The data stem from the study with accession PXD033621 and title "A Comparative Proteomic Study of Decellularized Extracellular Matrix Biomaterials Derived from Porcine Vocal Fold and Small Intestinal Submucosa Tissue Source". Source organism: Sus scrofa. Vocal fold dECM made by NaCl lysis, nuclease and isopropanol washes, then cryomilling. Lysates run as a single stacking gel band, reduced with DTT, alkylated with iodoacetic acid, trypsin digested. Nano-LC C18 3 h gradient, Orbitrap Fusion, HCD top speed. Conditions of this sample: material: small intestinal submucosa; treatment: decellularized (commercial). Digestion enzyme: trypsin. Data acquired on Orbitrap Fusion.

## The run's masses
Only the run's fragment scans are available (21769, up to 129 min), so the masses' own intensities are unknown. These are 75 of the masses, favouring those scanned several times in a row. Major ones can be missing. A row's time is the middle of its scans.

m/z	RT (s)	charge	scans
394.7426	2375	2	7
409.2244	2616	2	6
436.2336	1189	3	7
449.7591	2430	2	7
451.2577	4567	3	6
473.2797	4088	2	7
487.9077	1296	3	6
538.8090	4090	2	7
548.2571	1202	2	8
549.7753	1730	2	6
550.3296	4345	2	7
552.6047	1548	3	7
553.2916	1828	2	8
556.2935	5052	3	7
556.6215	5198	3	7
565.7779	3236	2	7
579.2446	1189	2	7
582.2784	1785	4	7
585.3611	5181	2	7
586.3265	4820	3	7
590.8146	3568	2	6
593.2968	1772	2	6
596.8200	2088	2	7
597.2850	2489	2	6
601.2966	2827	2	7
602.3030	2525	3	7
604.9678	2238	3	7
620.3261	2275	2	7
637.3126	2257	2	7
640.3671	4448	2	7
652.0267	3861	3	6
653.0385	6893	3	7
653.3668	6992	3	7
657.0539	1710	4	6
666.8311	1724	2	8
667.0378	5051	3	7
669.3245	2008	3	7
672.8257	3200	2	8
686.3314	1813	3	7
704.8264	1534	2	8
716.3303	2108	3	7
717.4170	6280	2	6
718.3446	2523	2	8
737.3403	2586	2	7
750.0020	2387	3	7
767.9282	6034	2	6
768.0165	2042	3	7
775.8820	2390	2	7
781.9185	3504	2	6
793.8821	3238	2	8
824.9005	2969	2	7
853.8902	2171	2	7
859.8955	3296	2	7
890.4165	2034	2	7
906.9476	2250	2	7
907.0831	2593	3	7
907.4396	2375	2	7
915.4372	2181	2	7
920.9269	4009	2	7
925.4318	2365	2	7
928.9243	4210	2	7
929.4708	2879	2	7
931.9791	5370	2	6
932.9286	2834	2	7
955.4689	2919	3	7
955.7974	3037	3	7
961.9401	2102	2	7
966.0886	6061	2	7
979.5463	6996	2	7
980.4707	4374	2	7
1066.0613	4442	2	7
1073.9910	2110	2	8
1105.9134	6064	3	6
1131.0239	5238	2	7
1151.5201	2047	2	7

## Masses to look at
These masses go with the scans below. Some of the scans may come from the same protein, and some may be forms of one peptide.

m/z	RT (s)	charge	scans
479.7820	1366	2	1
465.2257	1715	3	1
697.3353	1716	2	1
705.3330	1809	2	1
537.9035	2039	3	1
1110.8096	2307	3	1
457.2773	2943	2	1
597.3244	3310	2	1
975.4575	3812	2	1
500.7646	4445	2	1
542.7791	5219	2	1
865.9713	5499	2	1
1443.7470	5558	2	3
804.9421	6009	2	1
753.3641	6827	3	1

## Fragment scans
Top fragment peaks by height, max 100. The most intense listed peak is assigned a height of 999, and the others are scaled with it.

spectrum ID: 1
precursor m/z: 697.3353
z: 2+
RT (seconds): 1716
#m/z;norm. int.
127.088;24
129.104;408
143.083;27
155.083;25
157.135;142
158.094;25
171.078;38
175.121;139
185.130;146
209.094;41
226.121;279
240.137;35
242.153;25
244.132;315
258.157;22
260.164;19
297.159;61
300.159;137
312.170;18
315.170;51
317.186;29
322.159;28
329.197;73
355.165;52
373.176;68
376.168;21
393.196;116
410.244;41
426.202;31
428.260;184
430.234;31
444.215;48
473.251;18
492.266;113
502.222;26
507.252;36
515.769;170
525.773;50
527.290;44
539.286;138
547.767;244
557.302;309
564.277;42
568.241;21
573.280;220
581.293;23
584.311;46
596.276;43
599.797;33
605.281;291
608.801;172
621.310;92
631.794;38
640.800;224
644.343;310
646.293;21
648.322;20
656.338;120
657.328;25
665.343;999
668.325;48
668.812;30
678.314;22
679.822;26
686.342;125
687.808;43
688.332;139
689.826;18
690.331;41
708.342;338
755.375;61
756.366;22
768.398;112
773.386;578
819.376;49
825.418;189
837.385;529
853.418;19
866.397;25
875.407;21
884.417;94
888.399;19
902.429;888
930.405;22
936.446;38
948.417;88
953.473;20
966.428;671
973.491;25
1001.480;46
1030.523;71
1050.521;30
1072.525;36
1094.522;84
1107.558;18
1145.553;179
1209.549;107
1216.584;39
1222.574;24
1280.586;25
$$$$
Identified fragments:
ion	m/z
y1	175.121
y2	322.159
y3	393.196
y4	492.266
y5	621.310
y6	708.342
y7	837.385
y8	966.428
y9	1094.522
y9++	547.767
y10	1209.549
y10++	605.281
y11	1280.586
y11++	640.800
b2	185.130
b3	300.159
b5	557.302
b6	686.342
b9	1001.480
b10	1072.525
y1-NH3	158.094
y2-CH4SO	258.157
y3-CH4SO	329.197
y3-NH3	376.168
y6-CH4SO	644.343
y6-H2O	690.331
y7-CH4SO	773.386
y7-H2O	819.376
y8-CH4SO	902.429
y8-H2O	948.417
y9-CH4SO	1030.523
y9-CH4SO++	515.769
y10-CH4SO	1145.553
y10-CH4SO++	573.280
y10-H2O++	596.276
y11-CH4SO++	608.801
y11-H2O++	631.794
b4-H2O	410.244
b5-H2O	539.286
b8-H2O	884.417
a2	157.135
a9	973.491
precursor-CH4SO++	665.343
precursor-H2O++	688.332
internal DK	244.132
internal ADK	315.170
internal DKE-H2O	355.165
internal DKE	373.176
internal ADKE	444.215
internal DKEE	502.222
Sequence: LADKEESEVAM(ox)R - confident
Protein: Protein-glutamine gamma-glutamyltransferase 2 (TGM2, A0A8D0VPR5)

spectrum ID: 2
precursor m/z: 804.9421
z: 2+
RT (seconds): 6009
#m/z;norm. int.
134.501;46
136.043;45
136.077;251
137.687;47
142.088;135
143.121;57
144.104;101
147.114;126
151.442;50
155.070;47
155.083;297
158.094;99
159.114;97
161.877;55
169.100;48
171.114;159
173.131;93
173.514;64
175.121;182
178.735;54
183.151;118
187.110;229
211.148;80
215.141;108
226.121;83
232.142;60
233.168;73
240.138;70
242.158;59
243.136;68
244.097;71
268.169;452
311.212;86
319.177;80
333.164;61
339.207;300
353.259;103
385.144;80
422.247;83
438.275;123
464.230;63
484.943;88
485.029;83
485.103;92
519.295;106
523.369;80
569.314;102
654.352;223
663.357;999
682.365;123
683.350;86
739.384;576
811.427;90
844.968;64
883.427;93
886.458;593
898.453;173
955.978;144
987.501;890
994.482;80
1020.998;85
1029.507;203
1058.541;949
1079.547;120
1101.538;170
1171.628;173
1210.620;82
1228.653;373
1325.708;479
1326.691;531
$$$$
Identified fragments:
ion	m/z
y1	175.121
y2	232.142
y3	319.177
y5	519.295
y6	682.365
y7	739.384
y8	886.458
y9	987.501
y10	1058.541
y11	1171.628
y12	1228.653
y13	1325.708
y13++	663.357
b2	171.114
b5	438.275
y1-NH3	158.094
y12-H2O	1210.620
y13-H2O++	654.352
a2	143.121
internal PG	155.083
internal LP-CO	183.151
internal LP	211.148
internal GLP	268.169
internal PGLA	339.207
Y immonium	136.077
Sequence: LGLPGLATFGYSLSGR - confident
Protein: Uncharacterized protein (A0A4X1URD4)

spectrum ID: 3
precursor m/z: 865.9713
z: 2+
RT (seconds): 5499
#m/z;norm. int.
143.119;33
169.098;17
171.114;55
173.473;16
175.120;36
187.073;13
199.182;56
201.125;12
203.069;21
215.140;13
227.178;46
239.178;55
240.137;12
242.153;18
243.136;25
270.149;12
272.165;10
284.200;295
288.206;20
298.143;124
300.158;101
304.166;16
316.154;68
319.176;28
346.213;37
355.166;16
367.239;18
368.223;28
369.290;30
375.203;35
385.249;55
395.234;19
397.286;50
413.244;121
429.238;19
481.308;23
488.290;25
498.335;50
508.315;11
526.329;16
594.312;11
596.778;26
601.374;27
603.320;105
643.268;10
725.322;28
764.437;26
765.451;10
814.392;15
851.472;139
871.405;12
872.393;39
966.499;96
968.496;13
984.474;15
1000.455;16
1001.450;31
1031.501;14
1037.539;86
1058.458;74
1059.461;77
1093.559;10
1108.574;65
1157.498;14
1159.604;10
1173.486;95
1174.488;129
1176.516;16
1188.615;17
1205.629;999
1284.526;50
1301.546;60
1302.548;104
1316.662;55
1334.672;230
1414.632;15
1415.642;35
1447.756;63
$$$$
Identified fragments:
ion	m/z
y1	175.120
y2	304.166
y3	375.203
y4	488.290
y5	601.374
y6	764.437
y7	851.472
y8	966.499
y9	1037.539
y10	1108.574
y11	1205.629
y11++	603.320
y12	1334.672
y13	1447.756
b2	171.114
b3	284.200
b4	397.286
b5	526.329
b8	765.451
y11-NH3	1188.615
y11-H2O++	594.312
y12-H2O	1316.662
b5-H2O	508.315
a2	143.119
a4	369.290
a5	498.335
internal PA	169.098
internal AN(deam)	187.073
internal LL-CO	199.182
internal N(deam)S	203.069
internal IE-CO	215.140
internal LL	227.178
internal PAA	240.137
internal IE	243.136
internal EPA	298.143
internal PAAN(deam)	355.166
Sequence: GLLIEPAAN(deam)SYLLAER - confident
Protein: Protein-glutamine gamma-glutamyltransferase 2 (TGM2, A0A8D0VPR5)

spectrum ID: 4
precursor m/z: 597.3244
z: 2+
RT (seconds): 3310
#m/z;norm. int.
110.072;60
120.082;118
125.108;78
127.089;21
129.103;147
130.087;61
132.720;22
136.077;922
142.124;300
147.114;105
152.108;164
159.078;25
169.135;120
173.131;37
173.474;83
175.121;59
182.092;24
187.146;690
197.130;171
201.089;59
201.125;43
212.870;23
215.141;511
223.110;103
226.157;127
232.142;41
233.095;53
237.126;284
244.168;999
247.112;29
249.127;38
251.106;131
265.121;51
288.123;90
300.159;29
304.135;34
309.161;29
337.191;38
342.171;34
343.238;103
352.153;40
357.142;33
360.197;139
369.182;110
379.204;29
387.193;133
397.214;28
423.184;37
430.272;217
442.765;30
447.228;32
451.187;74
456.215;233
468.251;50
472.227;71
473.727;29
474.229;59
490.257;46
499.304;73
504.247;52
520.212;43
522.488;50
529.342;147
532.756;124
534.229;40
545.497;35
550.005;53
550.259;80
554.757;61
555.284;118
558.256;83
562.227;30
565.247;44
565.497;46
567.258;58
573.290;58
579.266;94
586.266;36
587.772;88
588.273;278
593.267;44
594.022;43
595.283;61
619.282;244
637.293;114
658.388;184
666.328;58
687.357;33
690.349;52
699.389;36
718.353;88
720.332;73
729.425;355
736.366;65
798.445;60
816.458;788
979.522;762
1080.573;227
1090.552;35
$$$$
Identified fragments:
ion	m/z
y1	147.114
y2	244.168
y3	343.238
y4	430.272
y5	529.342
y6	658.388
y7	729.425
y8	816.458
y9	979.522
y10	1080.573
b2	215.141
y1-H2O	129.103
y1-NH3	130.087
y2-H2O	226.157
y8-H2O	798.445
b2-H2O	197.130
b3-H2O	360.197
b4-H2O	447.228
a2	187.146
internal SA	159.078
internal AE	201.089
internal YS-CO	223.110
internal YS-H2O	233.095
internal TY-CO	237.126
internal TY-H2O	247.112
internal YS	251.106
internal TY	265.121
internal SAE	288.123
internal AEV	300.159
internal TYS	352.153
internal SAEV	387.193
internal YSAE	451.187
Y immonium	136.077
Sequence: LTYSAEVSVPK - confident
Protein: Leukotriene A(4) hydrolase (LTA4H, A0A8D0PU24)

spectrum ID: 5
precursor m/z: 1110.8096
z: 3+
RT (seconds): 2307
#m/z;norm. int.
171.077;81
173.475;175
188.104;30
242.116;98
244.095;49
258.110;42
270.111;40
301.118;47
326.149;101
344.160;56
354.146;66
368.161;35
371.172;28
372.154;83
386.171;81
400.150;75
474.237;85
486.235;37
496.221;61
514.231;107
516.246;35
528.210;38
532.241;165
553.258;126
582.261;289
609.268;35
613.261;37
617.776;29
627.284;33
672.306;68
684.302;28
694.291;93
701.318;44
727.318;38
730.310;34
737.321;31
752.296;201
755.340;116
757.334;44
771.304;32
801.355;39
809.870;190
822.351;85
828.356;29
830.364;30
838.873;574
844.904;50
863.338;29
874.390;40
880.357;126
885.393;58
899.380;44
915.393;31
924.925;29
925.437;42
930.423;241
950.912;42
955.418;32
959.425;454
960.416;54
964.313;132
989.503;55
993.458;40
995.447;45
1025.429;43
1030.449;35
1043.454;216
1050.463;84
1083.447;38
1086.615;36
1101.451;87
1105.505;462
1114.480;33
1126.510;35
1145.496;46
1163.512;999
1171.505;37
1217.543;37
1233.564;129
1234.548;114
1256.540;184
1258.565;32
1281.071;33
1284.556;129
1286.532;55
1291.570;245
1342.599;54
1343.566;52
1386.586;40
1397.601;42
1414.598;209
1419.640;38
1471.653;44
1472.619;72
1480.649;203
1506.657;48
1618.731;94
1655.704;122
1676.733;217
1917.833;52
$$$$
Identified fragments: nothing assigned
Sequence: no peptide assigned

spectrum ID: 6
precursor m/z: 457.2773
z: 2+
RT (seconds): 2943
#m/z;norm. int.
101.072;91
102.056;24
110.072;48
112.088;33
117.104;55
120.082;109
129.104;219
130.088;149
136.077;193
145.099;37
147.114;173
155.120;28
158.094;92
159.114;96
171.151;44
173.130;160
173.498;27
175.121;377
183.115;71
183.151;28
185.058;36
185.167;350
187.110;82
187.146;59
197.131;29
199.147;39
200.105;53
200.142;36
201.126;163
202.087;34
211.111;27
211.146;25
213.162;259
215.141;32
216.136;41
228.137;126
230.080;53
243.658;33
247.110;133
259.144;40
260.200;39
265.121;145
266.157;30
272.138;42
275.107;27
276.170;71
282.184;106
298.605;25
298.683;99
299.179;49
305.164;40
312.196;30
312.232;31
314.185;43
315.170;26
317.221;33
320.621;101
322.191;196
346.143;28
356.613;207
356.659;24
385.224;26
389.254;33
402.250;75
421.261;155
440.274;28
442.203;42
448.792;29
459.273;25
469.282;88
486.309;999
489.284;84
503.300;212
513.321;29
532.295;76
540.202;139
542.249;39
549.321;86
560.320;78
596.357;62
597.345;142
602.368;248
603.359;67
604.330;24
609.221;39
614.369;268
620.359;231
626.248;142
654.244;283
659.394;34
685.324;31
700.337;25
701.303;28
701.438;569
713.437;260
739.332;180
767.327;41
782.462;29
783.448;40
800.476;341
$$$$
Identified fragments:
ion	m/z
y1	175.121
y2	276.170
y3	389.254
y4	486.309
y4++	243.658
y5	614.369
y6	713.437
y7	800.476
b2	201.126
y1-NH3	158.094
y2-NH3	259.144
y4-NH3	469.282
y5-H2O	596.357
y5-NH3	597.345
y5-H2O++	298.683
y7-H2O	782.462
y7-NH3	783.448
b2-H2O	183.115
b3-H2O	282.184
a2	173.130
internal PLT	312.196
internal SVQ	315.170
Q immonium	101.072
R-NH3 immonium	112.088
Sequence: LSVQPLTR - confident
Protein: Thymocyte nuclear protein 1 (A0A8D1DVF5)

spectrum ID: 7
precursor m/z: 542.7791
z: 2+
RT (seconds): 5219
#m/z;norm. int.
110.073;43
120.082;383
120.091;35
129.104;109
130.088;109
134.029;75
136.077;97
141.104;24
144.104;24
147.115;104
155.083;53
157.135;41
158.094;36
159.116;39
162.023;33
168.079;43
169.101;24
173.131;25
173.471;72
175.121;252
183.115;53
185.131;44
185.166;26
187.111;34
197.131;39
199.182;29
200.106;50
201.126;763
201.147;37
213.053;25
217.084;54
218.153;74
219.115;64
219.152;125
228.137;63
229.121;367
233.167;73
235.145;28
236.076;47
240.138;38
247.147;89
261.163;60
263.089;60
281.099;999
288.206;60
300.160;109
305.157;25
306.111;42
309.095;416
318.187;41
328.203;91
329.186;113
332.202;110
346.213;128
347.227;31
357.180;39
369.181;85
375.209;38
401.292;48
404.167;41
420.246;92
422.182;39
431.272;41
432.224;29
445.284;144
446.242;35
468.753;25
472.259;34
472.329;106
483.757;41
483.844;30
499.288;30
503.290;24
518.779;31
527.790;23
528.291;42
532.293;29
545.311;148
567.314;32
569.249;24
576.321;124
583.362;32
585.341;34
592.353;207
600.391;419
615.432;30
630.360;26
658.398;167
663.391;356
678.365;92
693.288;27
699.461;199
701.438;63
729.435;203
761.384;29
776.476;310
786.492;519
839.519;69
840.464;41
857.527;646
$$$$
Identified fragments:
ion	m/z
y1	147.115
y2	218.153
y3	346.213
y4	445.284
y5	592.353
y6	663.391
y6++	332.202
y7	776.476
b2	309.095
b3	422.182
y1-H2O	129.104
y1-NH3	130.088
y2-NH3	201.126
y3-H2O	328.203
y3-NH3	329.186
b3-H2O	404.167
a1	134.029
a2	281.099
internal AFV	318.187
internal FVQ	375.209
internal LAFV	431.272
F immonium	120.082
Sequence: C(cm)FLAFVQAK - confident
Protein: C-type lectin domain family 3 member B (CLEC3B, A0A4X1TEJ3)
Looks chimeric with: DLASVQALLR/2 at m/z 543.32, with y1 175.121, b2 229.121, y2 288.206, b3 300.160, y3 401.292, y4 472.329, y5 600.391, y6 699.461, y7 786.492, y8 857.527

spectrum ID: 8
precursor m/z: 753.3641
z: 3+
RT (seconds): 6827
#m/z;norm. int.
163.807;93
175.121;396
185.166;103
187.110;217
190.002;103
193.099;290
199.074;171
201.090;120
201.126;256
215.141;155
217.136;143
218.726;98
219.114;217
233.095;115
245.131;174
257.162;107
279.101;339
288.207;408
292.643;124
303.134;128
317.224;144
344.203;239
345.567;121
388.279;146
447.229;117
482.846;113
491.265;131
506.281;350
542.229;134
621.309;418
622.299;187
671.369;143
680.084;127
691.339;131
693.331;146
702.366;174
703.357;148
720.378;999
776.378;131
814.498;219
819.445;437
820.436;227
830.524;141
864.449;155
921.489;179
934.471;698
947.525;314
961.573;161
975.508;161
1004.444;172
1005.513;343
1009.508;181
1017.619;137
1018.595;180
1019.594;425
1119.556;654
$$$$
Identified fragments:
ion	m/z
y1	175.121
y2	288.207
y3	506.281
y4	621.309
y5	720.378
y6	819.445
y7	934.471
y8	1005.513
y9	1119.556
b2	279.101
b6	693.331
y3-NH3++	245.131
y5-H2O	702.366
y5-NH3	703.357
internal AE	201.090
internal FA	219.114
internal PFV	344.203
internal VFAE	447.229
Sequence: YDAPFVFAEVNADVVDW(diox)IR - fairly confident
Protein: Protein-glutamine gamma-glutamyltransferase 2 (TGM2, A0A8D0VPR5)

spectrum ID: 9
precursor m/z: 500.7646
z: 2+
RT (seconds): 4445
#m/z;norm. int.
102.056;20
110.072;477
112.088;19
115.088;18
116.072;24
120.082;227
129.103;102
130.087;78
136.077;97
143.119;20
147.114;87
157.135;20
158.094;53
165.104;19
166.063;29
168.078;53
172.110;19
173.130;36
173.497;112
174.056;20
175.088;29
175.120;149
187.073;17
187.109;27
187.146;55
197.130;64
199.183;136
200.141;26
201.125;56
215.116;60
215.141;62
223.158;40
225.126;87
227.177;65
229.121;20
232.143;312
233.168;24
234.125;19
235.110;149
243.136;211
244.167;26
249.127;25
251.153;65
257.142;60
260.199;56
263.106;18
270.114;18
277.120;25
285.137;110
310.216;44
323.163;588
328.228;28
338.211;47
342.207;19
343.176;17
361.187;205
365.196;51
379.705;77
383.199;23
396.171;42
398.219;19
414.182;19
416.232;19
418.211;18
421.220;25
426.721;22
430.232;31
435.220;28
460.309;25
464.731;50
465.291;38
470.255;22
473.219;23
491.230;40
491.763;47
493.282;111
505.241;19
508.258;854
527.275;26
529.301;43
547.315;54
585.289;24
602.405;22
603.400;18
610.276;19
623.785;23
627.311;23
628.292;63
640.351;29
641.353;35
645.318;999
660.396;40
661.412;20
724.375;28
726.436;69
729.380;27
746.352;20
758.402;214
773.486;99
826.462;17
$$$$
Identified fragments:
ion	m/z
y1	175.120
y2	232.143
y3	361.187
y4	508.258
y5	645.318
y5++	323.163
y6	758.402
y6++	379.705
y7++	430.232
b2	243.136
b4	493.282
b5	640.351
y1-NH3	158.094
y2-NH3	215.116
y3-H2O	343.176
y4-NH3	491.230
y5-H2O	627.311
y5-NH3	628.292
y7-H2O++	421.220
b2-H2O	225.126
b3-H2O	338.211
a2	215.141
a3	328.228
precursor-H2O++	491.763
internal EG	187.073
internal LH-CO	223.158
internal FE-CO	249.127
internal LH	251.153
internal HF-CO	257.142
internal FE	277.120
internal HF	285.137
internal HFE-H2O	396.171
internal HFE	414.182
E immonium	102.056
H immonium	110.072
R-NH3 immonium	112.088
F immonium	120.082
Sequence: (fo)-LTLHFEGR - fairly confident
Protein: Protein-glutamine gamma-glutamyltransferase 2 (TGM2, A0A8D0VPR5)

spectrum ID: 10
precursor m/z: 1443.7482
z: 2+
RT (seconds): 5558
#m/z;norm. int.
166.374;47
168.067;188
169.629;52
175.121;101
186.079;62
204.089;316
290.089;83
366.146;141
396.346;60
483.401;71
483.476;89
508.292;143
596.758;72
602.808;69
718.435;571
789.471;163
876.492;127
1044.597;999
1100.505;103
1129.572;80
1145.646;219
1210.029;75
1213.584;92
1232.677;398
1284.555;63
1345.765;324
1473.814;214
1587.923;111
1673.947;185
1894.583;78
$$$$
Identified fragments:
ion	m/z
y1	175.121
y4	508.292
y6	718.435
y7	789.471
y8	876.492
y10	1044.597
y11	1145.646
y12	1232.677
y13	1345.765
y14	1473.814
y16	1673.947
b10	1100.505
b11	1213.584
Sequence: AEVVDQQDNTLSLQLSTPASAPIGLYR - fairly confident
Protein: Protein-glutamine gamma-glutamyltransferase 2 (TGM2, A0A8D0VPR5)

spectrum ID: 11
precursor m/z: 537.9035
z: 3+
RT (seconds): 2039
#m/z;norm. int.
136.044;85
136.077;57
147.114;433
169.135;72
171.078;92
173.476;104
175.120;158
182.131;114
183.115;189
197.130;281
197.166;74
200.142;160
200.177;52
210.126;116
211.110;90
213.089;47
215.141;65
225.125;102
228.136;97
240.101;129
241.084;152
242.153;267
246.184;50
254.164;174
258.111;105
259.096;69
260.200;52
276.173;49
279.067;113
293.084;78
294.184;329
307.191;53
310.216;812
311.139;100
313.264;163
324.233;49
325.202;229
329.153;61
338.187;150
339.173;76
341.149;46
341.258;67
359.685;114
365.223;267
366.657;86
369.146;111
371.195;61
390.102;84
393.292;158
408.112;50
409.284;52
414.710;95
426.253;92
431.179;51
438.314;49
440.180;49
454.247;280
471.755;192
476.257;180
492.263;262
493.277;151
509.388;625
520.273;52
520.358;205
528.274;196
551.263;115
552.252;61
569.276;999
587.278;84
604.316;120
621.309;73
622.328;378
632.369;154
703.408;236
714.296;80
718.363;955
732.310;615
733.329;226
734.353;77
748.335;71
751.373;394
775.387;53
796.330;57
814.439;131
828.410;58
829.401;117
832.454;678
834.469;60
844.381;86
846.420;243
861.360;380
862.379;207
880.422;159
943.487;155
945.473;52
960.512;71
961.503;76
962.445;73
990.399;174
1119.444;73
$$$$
Identified fragments:
ion	m/z
y1	147.114
y2	294.184
y3	365.223
y3++	183.115
y5	622.328
y6	751.373
y7	880.422
b2	254.164
b3	325.202
b4	454.247
b5	569.276
b6	732.310
b6++	366.657
b7	861.360
b7++	431.179
b8	990.399
b9	1119.444
y2-H2O	276.173
y4-NH3	476.257
y5-H2O	604.316
y6-NH3	734.353
b3-H2O	307.191
b5-H2O	551.263
b5-NH3	552.252
b6-H2O	714.296
a4	426.253
internal EDM(diox)-H2O	390.102
internal EDM(diox)	408.112
Sequence: RPAEDM(diox)EEEQAFK - fairly confident
Protein: Heterogeneous nuclear ribonucleoprotein K (A0A480JKU9)

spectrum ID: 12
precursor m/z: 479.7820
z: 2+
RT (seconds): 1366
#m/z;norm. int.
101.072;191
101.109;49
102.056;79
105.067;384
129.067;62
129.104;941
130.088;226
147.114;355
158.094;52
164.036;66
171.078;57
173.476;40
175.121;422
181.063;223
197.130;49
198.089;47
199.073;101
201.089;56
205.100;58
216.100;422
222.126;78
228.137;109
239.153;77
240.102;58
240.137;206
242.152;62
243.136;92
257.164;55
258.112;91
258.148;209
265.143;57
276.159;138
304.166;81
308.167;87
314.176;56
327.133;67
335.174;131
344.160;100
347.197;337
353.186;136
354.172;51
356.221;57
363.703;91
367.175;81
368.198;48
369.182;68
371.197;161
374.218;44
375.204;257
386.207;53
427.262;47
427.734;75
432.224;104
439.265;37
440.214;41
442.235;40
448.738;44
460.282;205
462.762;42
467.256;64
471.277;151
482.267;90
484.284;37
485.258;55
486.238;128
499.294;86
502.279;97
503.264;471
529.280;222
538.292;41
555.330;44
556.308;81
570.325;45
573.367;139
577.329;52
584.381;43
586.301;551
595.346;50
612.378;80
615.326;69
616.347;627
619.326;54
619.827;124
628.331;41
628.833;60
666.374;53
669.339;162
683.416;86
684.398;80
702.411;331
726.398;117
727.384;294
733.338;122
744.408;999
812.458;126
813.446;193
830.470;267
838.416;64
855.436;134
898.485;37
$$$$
Identified fragments:
ion	m/z
y1	147.114
y2	276.159
y3	347.197
y4	460.282
y5	573.367
y6	702.411
y7	830.470
b2	257.164
b3	386.207
b4	499.294
b5	612.378
b6	683.416
b7	812.458
y1-H2O	129.104
y1-NH3	130.088
y2-H2O	258.148
y6-H2O	684.398
y7-NH3	813.446
b2-H2O	239.153
b2-NH3	240.137
b3-H2O	368.198
b3-NH3	369.182
b4-NH3	482.267
b5-NH3	595.346
a1	101.109
a5	584.381
precursor-NH3++	471.277
internal IAE	314.176
internal QEI-H2O	353.186
internal EII	356.221
internal QEI	371.197
internal EIIA	427.262
internal QEII	484.284
Q immonium	101.072
E immonium	102.056
Sequence: KQEIIAEK - confident
Protein: Coronin (CORO1C, A0A8D1BY18)
Looks chimeric with: SQQLQAER/2 at m/z 480.25, with y1 175.121, b2 216.100, y2 304.166, b3 344.160, y3 375.204, y4 503.264, y5 616.347, y6 744.408

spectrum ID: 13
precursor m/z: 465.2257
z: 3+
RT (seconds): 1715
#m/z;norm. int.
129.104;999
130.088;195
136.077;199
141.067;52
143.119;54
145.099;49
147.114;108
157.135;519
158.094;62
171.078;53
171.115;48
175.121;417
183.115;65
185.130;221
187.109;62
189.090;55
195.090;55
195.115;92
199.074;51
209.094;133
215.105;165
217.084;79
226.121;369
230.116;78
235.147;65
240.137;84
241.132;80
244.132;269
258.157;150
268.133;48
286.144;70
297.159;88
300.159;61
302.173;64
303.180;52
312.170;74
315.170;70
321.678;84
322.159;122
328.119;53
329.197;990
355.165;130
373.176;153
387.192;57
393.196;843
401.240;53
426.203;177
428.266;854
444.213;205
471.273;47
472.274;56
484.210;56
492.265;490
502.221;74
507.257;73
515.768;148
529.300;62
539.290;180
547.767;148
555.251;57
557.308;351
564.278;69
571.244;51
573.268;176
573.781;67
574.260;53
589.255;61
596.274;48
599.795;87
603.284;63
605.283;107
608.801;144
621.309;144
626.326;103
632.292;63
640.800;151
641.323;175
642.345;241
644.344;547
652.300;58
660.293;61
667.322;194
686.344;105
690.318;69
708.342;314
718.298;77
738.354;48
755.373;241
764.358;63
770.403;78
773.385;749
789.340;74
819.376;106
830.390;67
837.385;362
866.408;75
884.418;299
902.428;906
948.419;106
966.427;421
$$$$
The same neutral mass as scan 1, in a different charge state and at about the same time. Shared peaks include that scan's y4, y5, y6, y7, y8, y9++, y10++ and y11++.
Identified fragments:
ion	m/z
y1	175.121
y2	322.159
y3	393.196
y4	492.265
y5	621.309
y6	708.342
y7	837.385
y8	966.427
y9++	547.767
y10++	605.283
y11++	640.800
b2	185.130
b3	300.159
b6	686.344
b7++	387.192
b8	902.428
y1-NH3	158.094
y2-CH4SO	258.157
y3-CH4SO	329.197
y4-CH4SO	428.266
y5-CH4SO	557.308
y6-CH4SO	644.344
y7-CH4SO	773.385
y7-H2O	819.376
y8-H2O	948.419
y9-CH4SO++	515.768
y10-H2O++	596.274
y11-CH4SO++	608.801
y11-NH3++	632.292
b5-H2O	539.290
b7-H2O	755.373
b8-H2O	884.418
a2	157.135
internal ADK	315.170
internal DKE-H2O	355.165
internal DKE	373.176
internal ADKE	444.213
internal DKEE	502.221
Sequence: LADKEESEVAM(ox)R - confident
Protein: Protein-glutamine gamma-glutamyltransferase 2 (TGM2, A0A8D0VPR5)

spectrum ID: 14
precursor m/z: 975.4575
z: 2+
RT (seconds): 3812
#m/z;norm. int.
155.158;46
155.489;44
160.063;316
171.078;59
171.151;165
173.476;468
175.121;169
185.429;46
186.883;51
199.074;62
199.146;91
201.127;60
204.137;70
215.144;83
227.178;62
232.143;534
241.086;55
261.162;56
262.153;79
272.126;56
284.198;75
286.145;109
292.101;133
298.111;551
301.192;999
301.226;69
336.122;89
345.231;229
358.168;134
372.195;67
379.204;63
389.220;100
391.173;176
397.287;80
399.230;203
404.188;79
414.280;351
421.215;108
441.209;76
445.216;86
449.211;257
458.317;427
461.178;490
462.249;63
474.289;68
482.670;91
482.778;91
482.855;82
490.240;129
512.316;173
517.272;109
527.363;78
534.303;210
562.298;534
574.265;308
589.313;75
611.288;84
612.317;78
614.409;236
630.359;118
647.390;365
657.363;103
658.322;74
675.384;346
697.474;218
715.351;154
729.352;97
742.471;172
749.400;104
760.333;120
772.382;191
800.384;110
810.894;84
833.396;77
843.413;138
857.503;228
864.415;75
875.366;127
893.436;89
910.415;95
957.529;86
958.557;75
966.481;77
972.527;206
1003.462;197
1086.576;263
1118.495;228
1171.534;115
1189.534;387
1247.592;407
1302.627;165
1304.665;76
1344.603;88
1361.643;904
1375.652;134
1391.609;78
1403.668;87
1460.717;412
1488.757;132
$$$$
Identified fragments:
ion	m/z
y1	175.121
y2	232.143
y3	345.231
y4	458.317
y6	614.409
y7	742.471
y8	857.503
y9	972.527
y10	1086.576
y11	1247.592
y12	1361.643
y13	1460.717
b2	199.146
b5	490.240
b6	589.313
y12-NH3	1344.603
a2	171.151
a5	462.249
Sequence: VVSGM(ox)VNC(cm)NDDQGVLLGR - confident
Protein: Protein-glutamine gamma-glutamyltransferase 2 (TGM2, A0A8D0VPR5)

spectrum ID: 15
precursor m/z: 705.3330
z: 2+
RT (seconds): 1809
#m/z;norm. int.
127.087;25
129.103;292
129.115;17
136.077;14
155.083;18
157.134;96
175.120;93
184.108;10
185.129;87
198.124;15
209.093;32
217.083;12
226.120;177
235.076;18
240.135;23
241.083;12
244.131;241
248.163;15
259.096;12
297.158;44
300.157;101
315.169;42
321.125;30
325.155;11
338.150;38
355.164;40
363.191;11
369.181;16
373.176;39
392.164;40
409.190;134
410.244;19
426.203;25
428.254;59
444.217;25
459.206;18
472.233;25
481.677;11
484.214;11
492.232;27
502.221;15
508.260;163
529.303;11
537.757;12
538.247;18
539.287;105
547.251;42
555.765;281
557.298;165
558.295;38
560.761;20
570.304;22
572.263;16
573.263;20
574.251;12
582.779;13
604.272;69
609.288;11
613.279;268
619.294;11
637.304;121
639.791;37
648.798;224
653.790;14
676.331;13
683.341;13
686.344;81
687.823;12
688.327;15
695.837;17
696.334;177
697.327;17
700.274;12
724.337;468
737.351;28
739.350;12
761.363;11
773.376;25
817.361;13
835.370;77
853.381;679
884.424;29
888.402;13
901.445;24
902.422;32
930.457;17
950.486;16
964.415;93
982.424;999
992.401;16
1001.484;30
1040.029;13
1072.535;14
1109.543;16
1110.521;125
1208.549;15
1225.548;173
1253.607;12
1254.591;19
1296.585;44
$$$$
Against scan 1, this peptide measures about 16.00 Da heavier. The peaks in common include that scan's b2, b3, b5, b6, b9, b10 and y1. Shifted by that mass: scan 1's y2 to 338.150, y3 to 409.190, y4 to 508.260, y5 to 637.304, y6 to 724.337.
Identified fragments:
ion	m/z
y1	175.120
y2	338.150
y3	409.190
y4	508.260
y5	637.304
y6	724.337
y7	853.381
y8	982.424
y9	1110.521
y9++	555.765
y10	1225.548
y10++	613.279
y11	1296.585
y11++	648.798
b2	185.129
b3	300.157
b4	428.254
b5	557.298
b6	686.344
b7	773.376
b8	902.422
b9	1001.484
b10	1072.535
y2-NH3	321.125
y3-NH3	392.164
y5-H2O	619.294
y7-H2O	835.370
y8-H2O	964.415
y9-NH3++	547.251
y10-H2O++	604.272
y11-H2O++	639.791
b4-H2O	410.244
b5-H2O	539.287
a2	157.134
a5	529.303
precursor-H2O++	696.334
internal ES	217.083
internal AM(diox)	235.076
internal EE-H2O	241.083
internal DK	244.131
internal EE	259.096
internal ADK	315.169
internal DKE-H2O	355.164
internal DKE	373.176
internal ADKE	444.217
internal DKEE	502.221
R immonium	129.115
Sequence: LADKEESEVAM(diox)R - fairly confident
Protein: Protein-glutamine gamma-glutamyltransferase 2 (TGM2, A0A8D0VPR5)

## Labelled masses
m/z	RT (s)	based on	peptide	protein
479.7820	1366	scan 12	KQEIIAEK	CORO1C
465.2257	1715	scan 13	LADKEESEVAM(ox)R	TGM2
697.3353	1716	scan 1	LADKEESEVAM(ox)R	TGM2
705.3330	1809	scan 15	LADKEESEVAM(diox)R	TGM2
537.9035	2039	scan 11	RPAEDM(diox)EEEQAFK	Heterogeneous nuclear ribonucleoprotein K (A0A480JKU9)
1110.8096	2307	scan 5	not assigned	-
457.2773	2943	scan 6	LSVQPLTR	Thymocyte nuclear protein 1 (A0A8D1DVF5)
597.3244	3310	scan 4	LTYSAEVSVPK	LTA4H
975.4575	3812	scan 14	VVSGM(ox)VNC(cm)NDDQGVLLGR	TGM2
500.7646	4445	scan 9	(fo)-LTLHFEGR	TGM2
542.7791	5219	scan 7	C(cm)FLAFVQAK	CLEC3B
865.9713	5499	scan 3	GLLIEPAAN(deam)SYLLAER	TGM2
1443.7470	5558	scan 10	AEVVDQQDNTLSLQLSTPASAPIGLYR	TGM2
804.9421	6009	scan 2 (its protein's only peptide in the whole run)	LGLPGLATFGYSLSGR	Uncharacterized protein (A0A4X1URD4) (rests on one peptide)
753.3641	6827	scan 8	YDAPFVFAEVNADVVDW(diox)IR	TGM2

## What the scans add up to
- Scans 1, 3, 8, 9, 10, 13, 14 and 15: 6 peptides of Protein-glutamine gamma-glutamyltransferase 2 (TGM2, A0A8D0VPR5). These scans cover residues 50-57, 99-125, 232-249, 397-415, 474-485 and 574-589 of its 696 residues.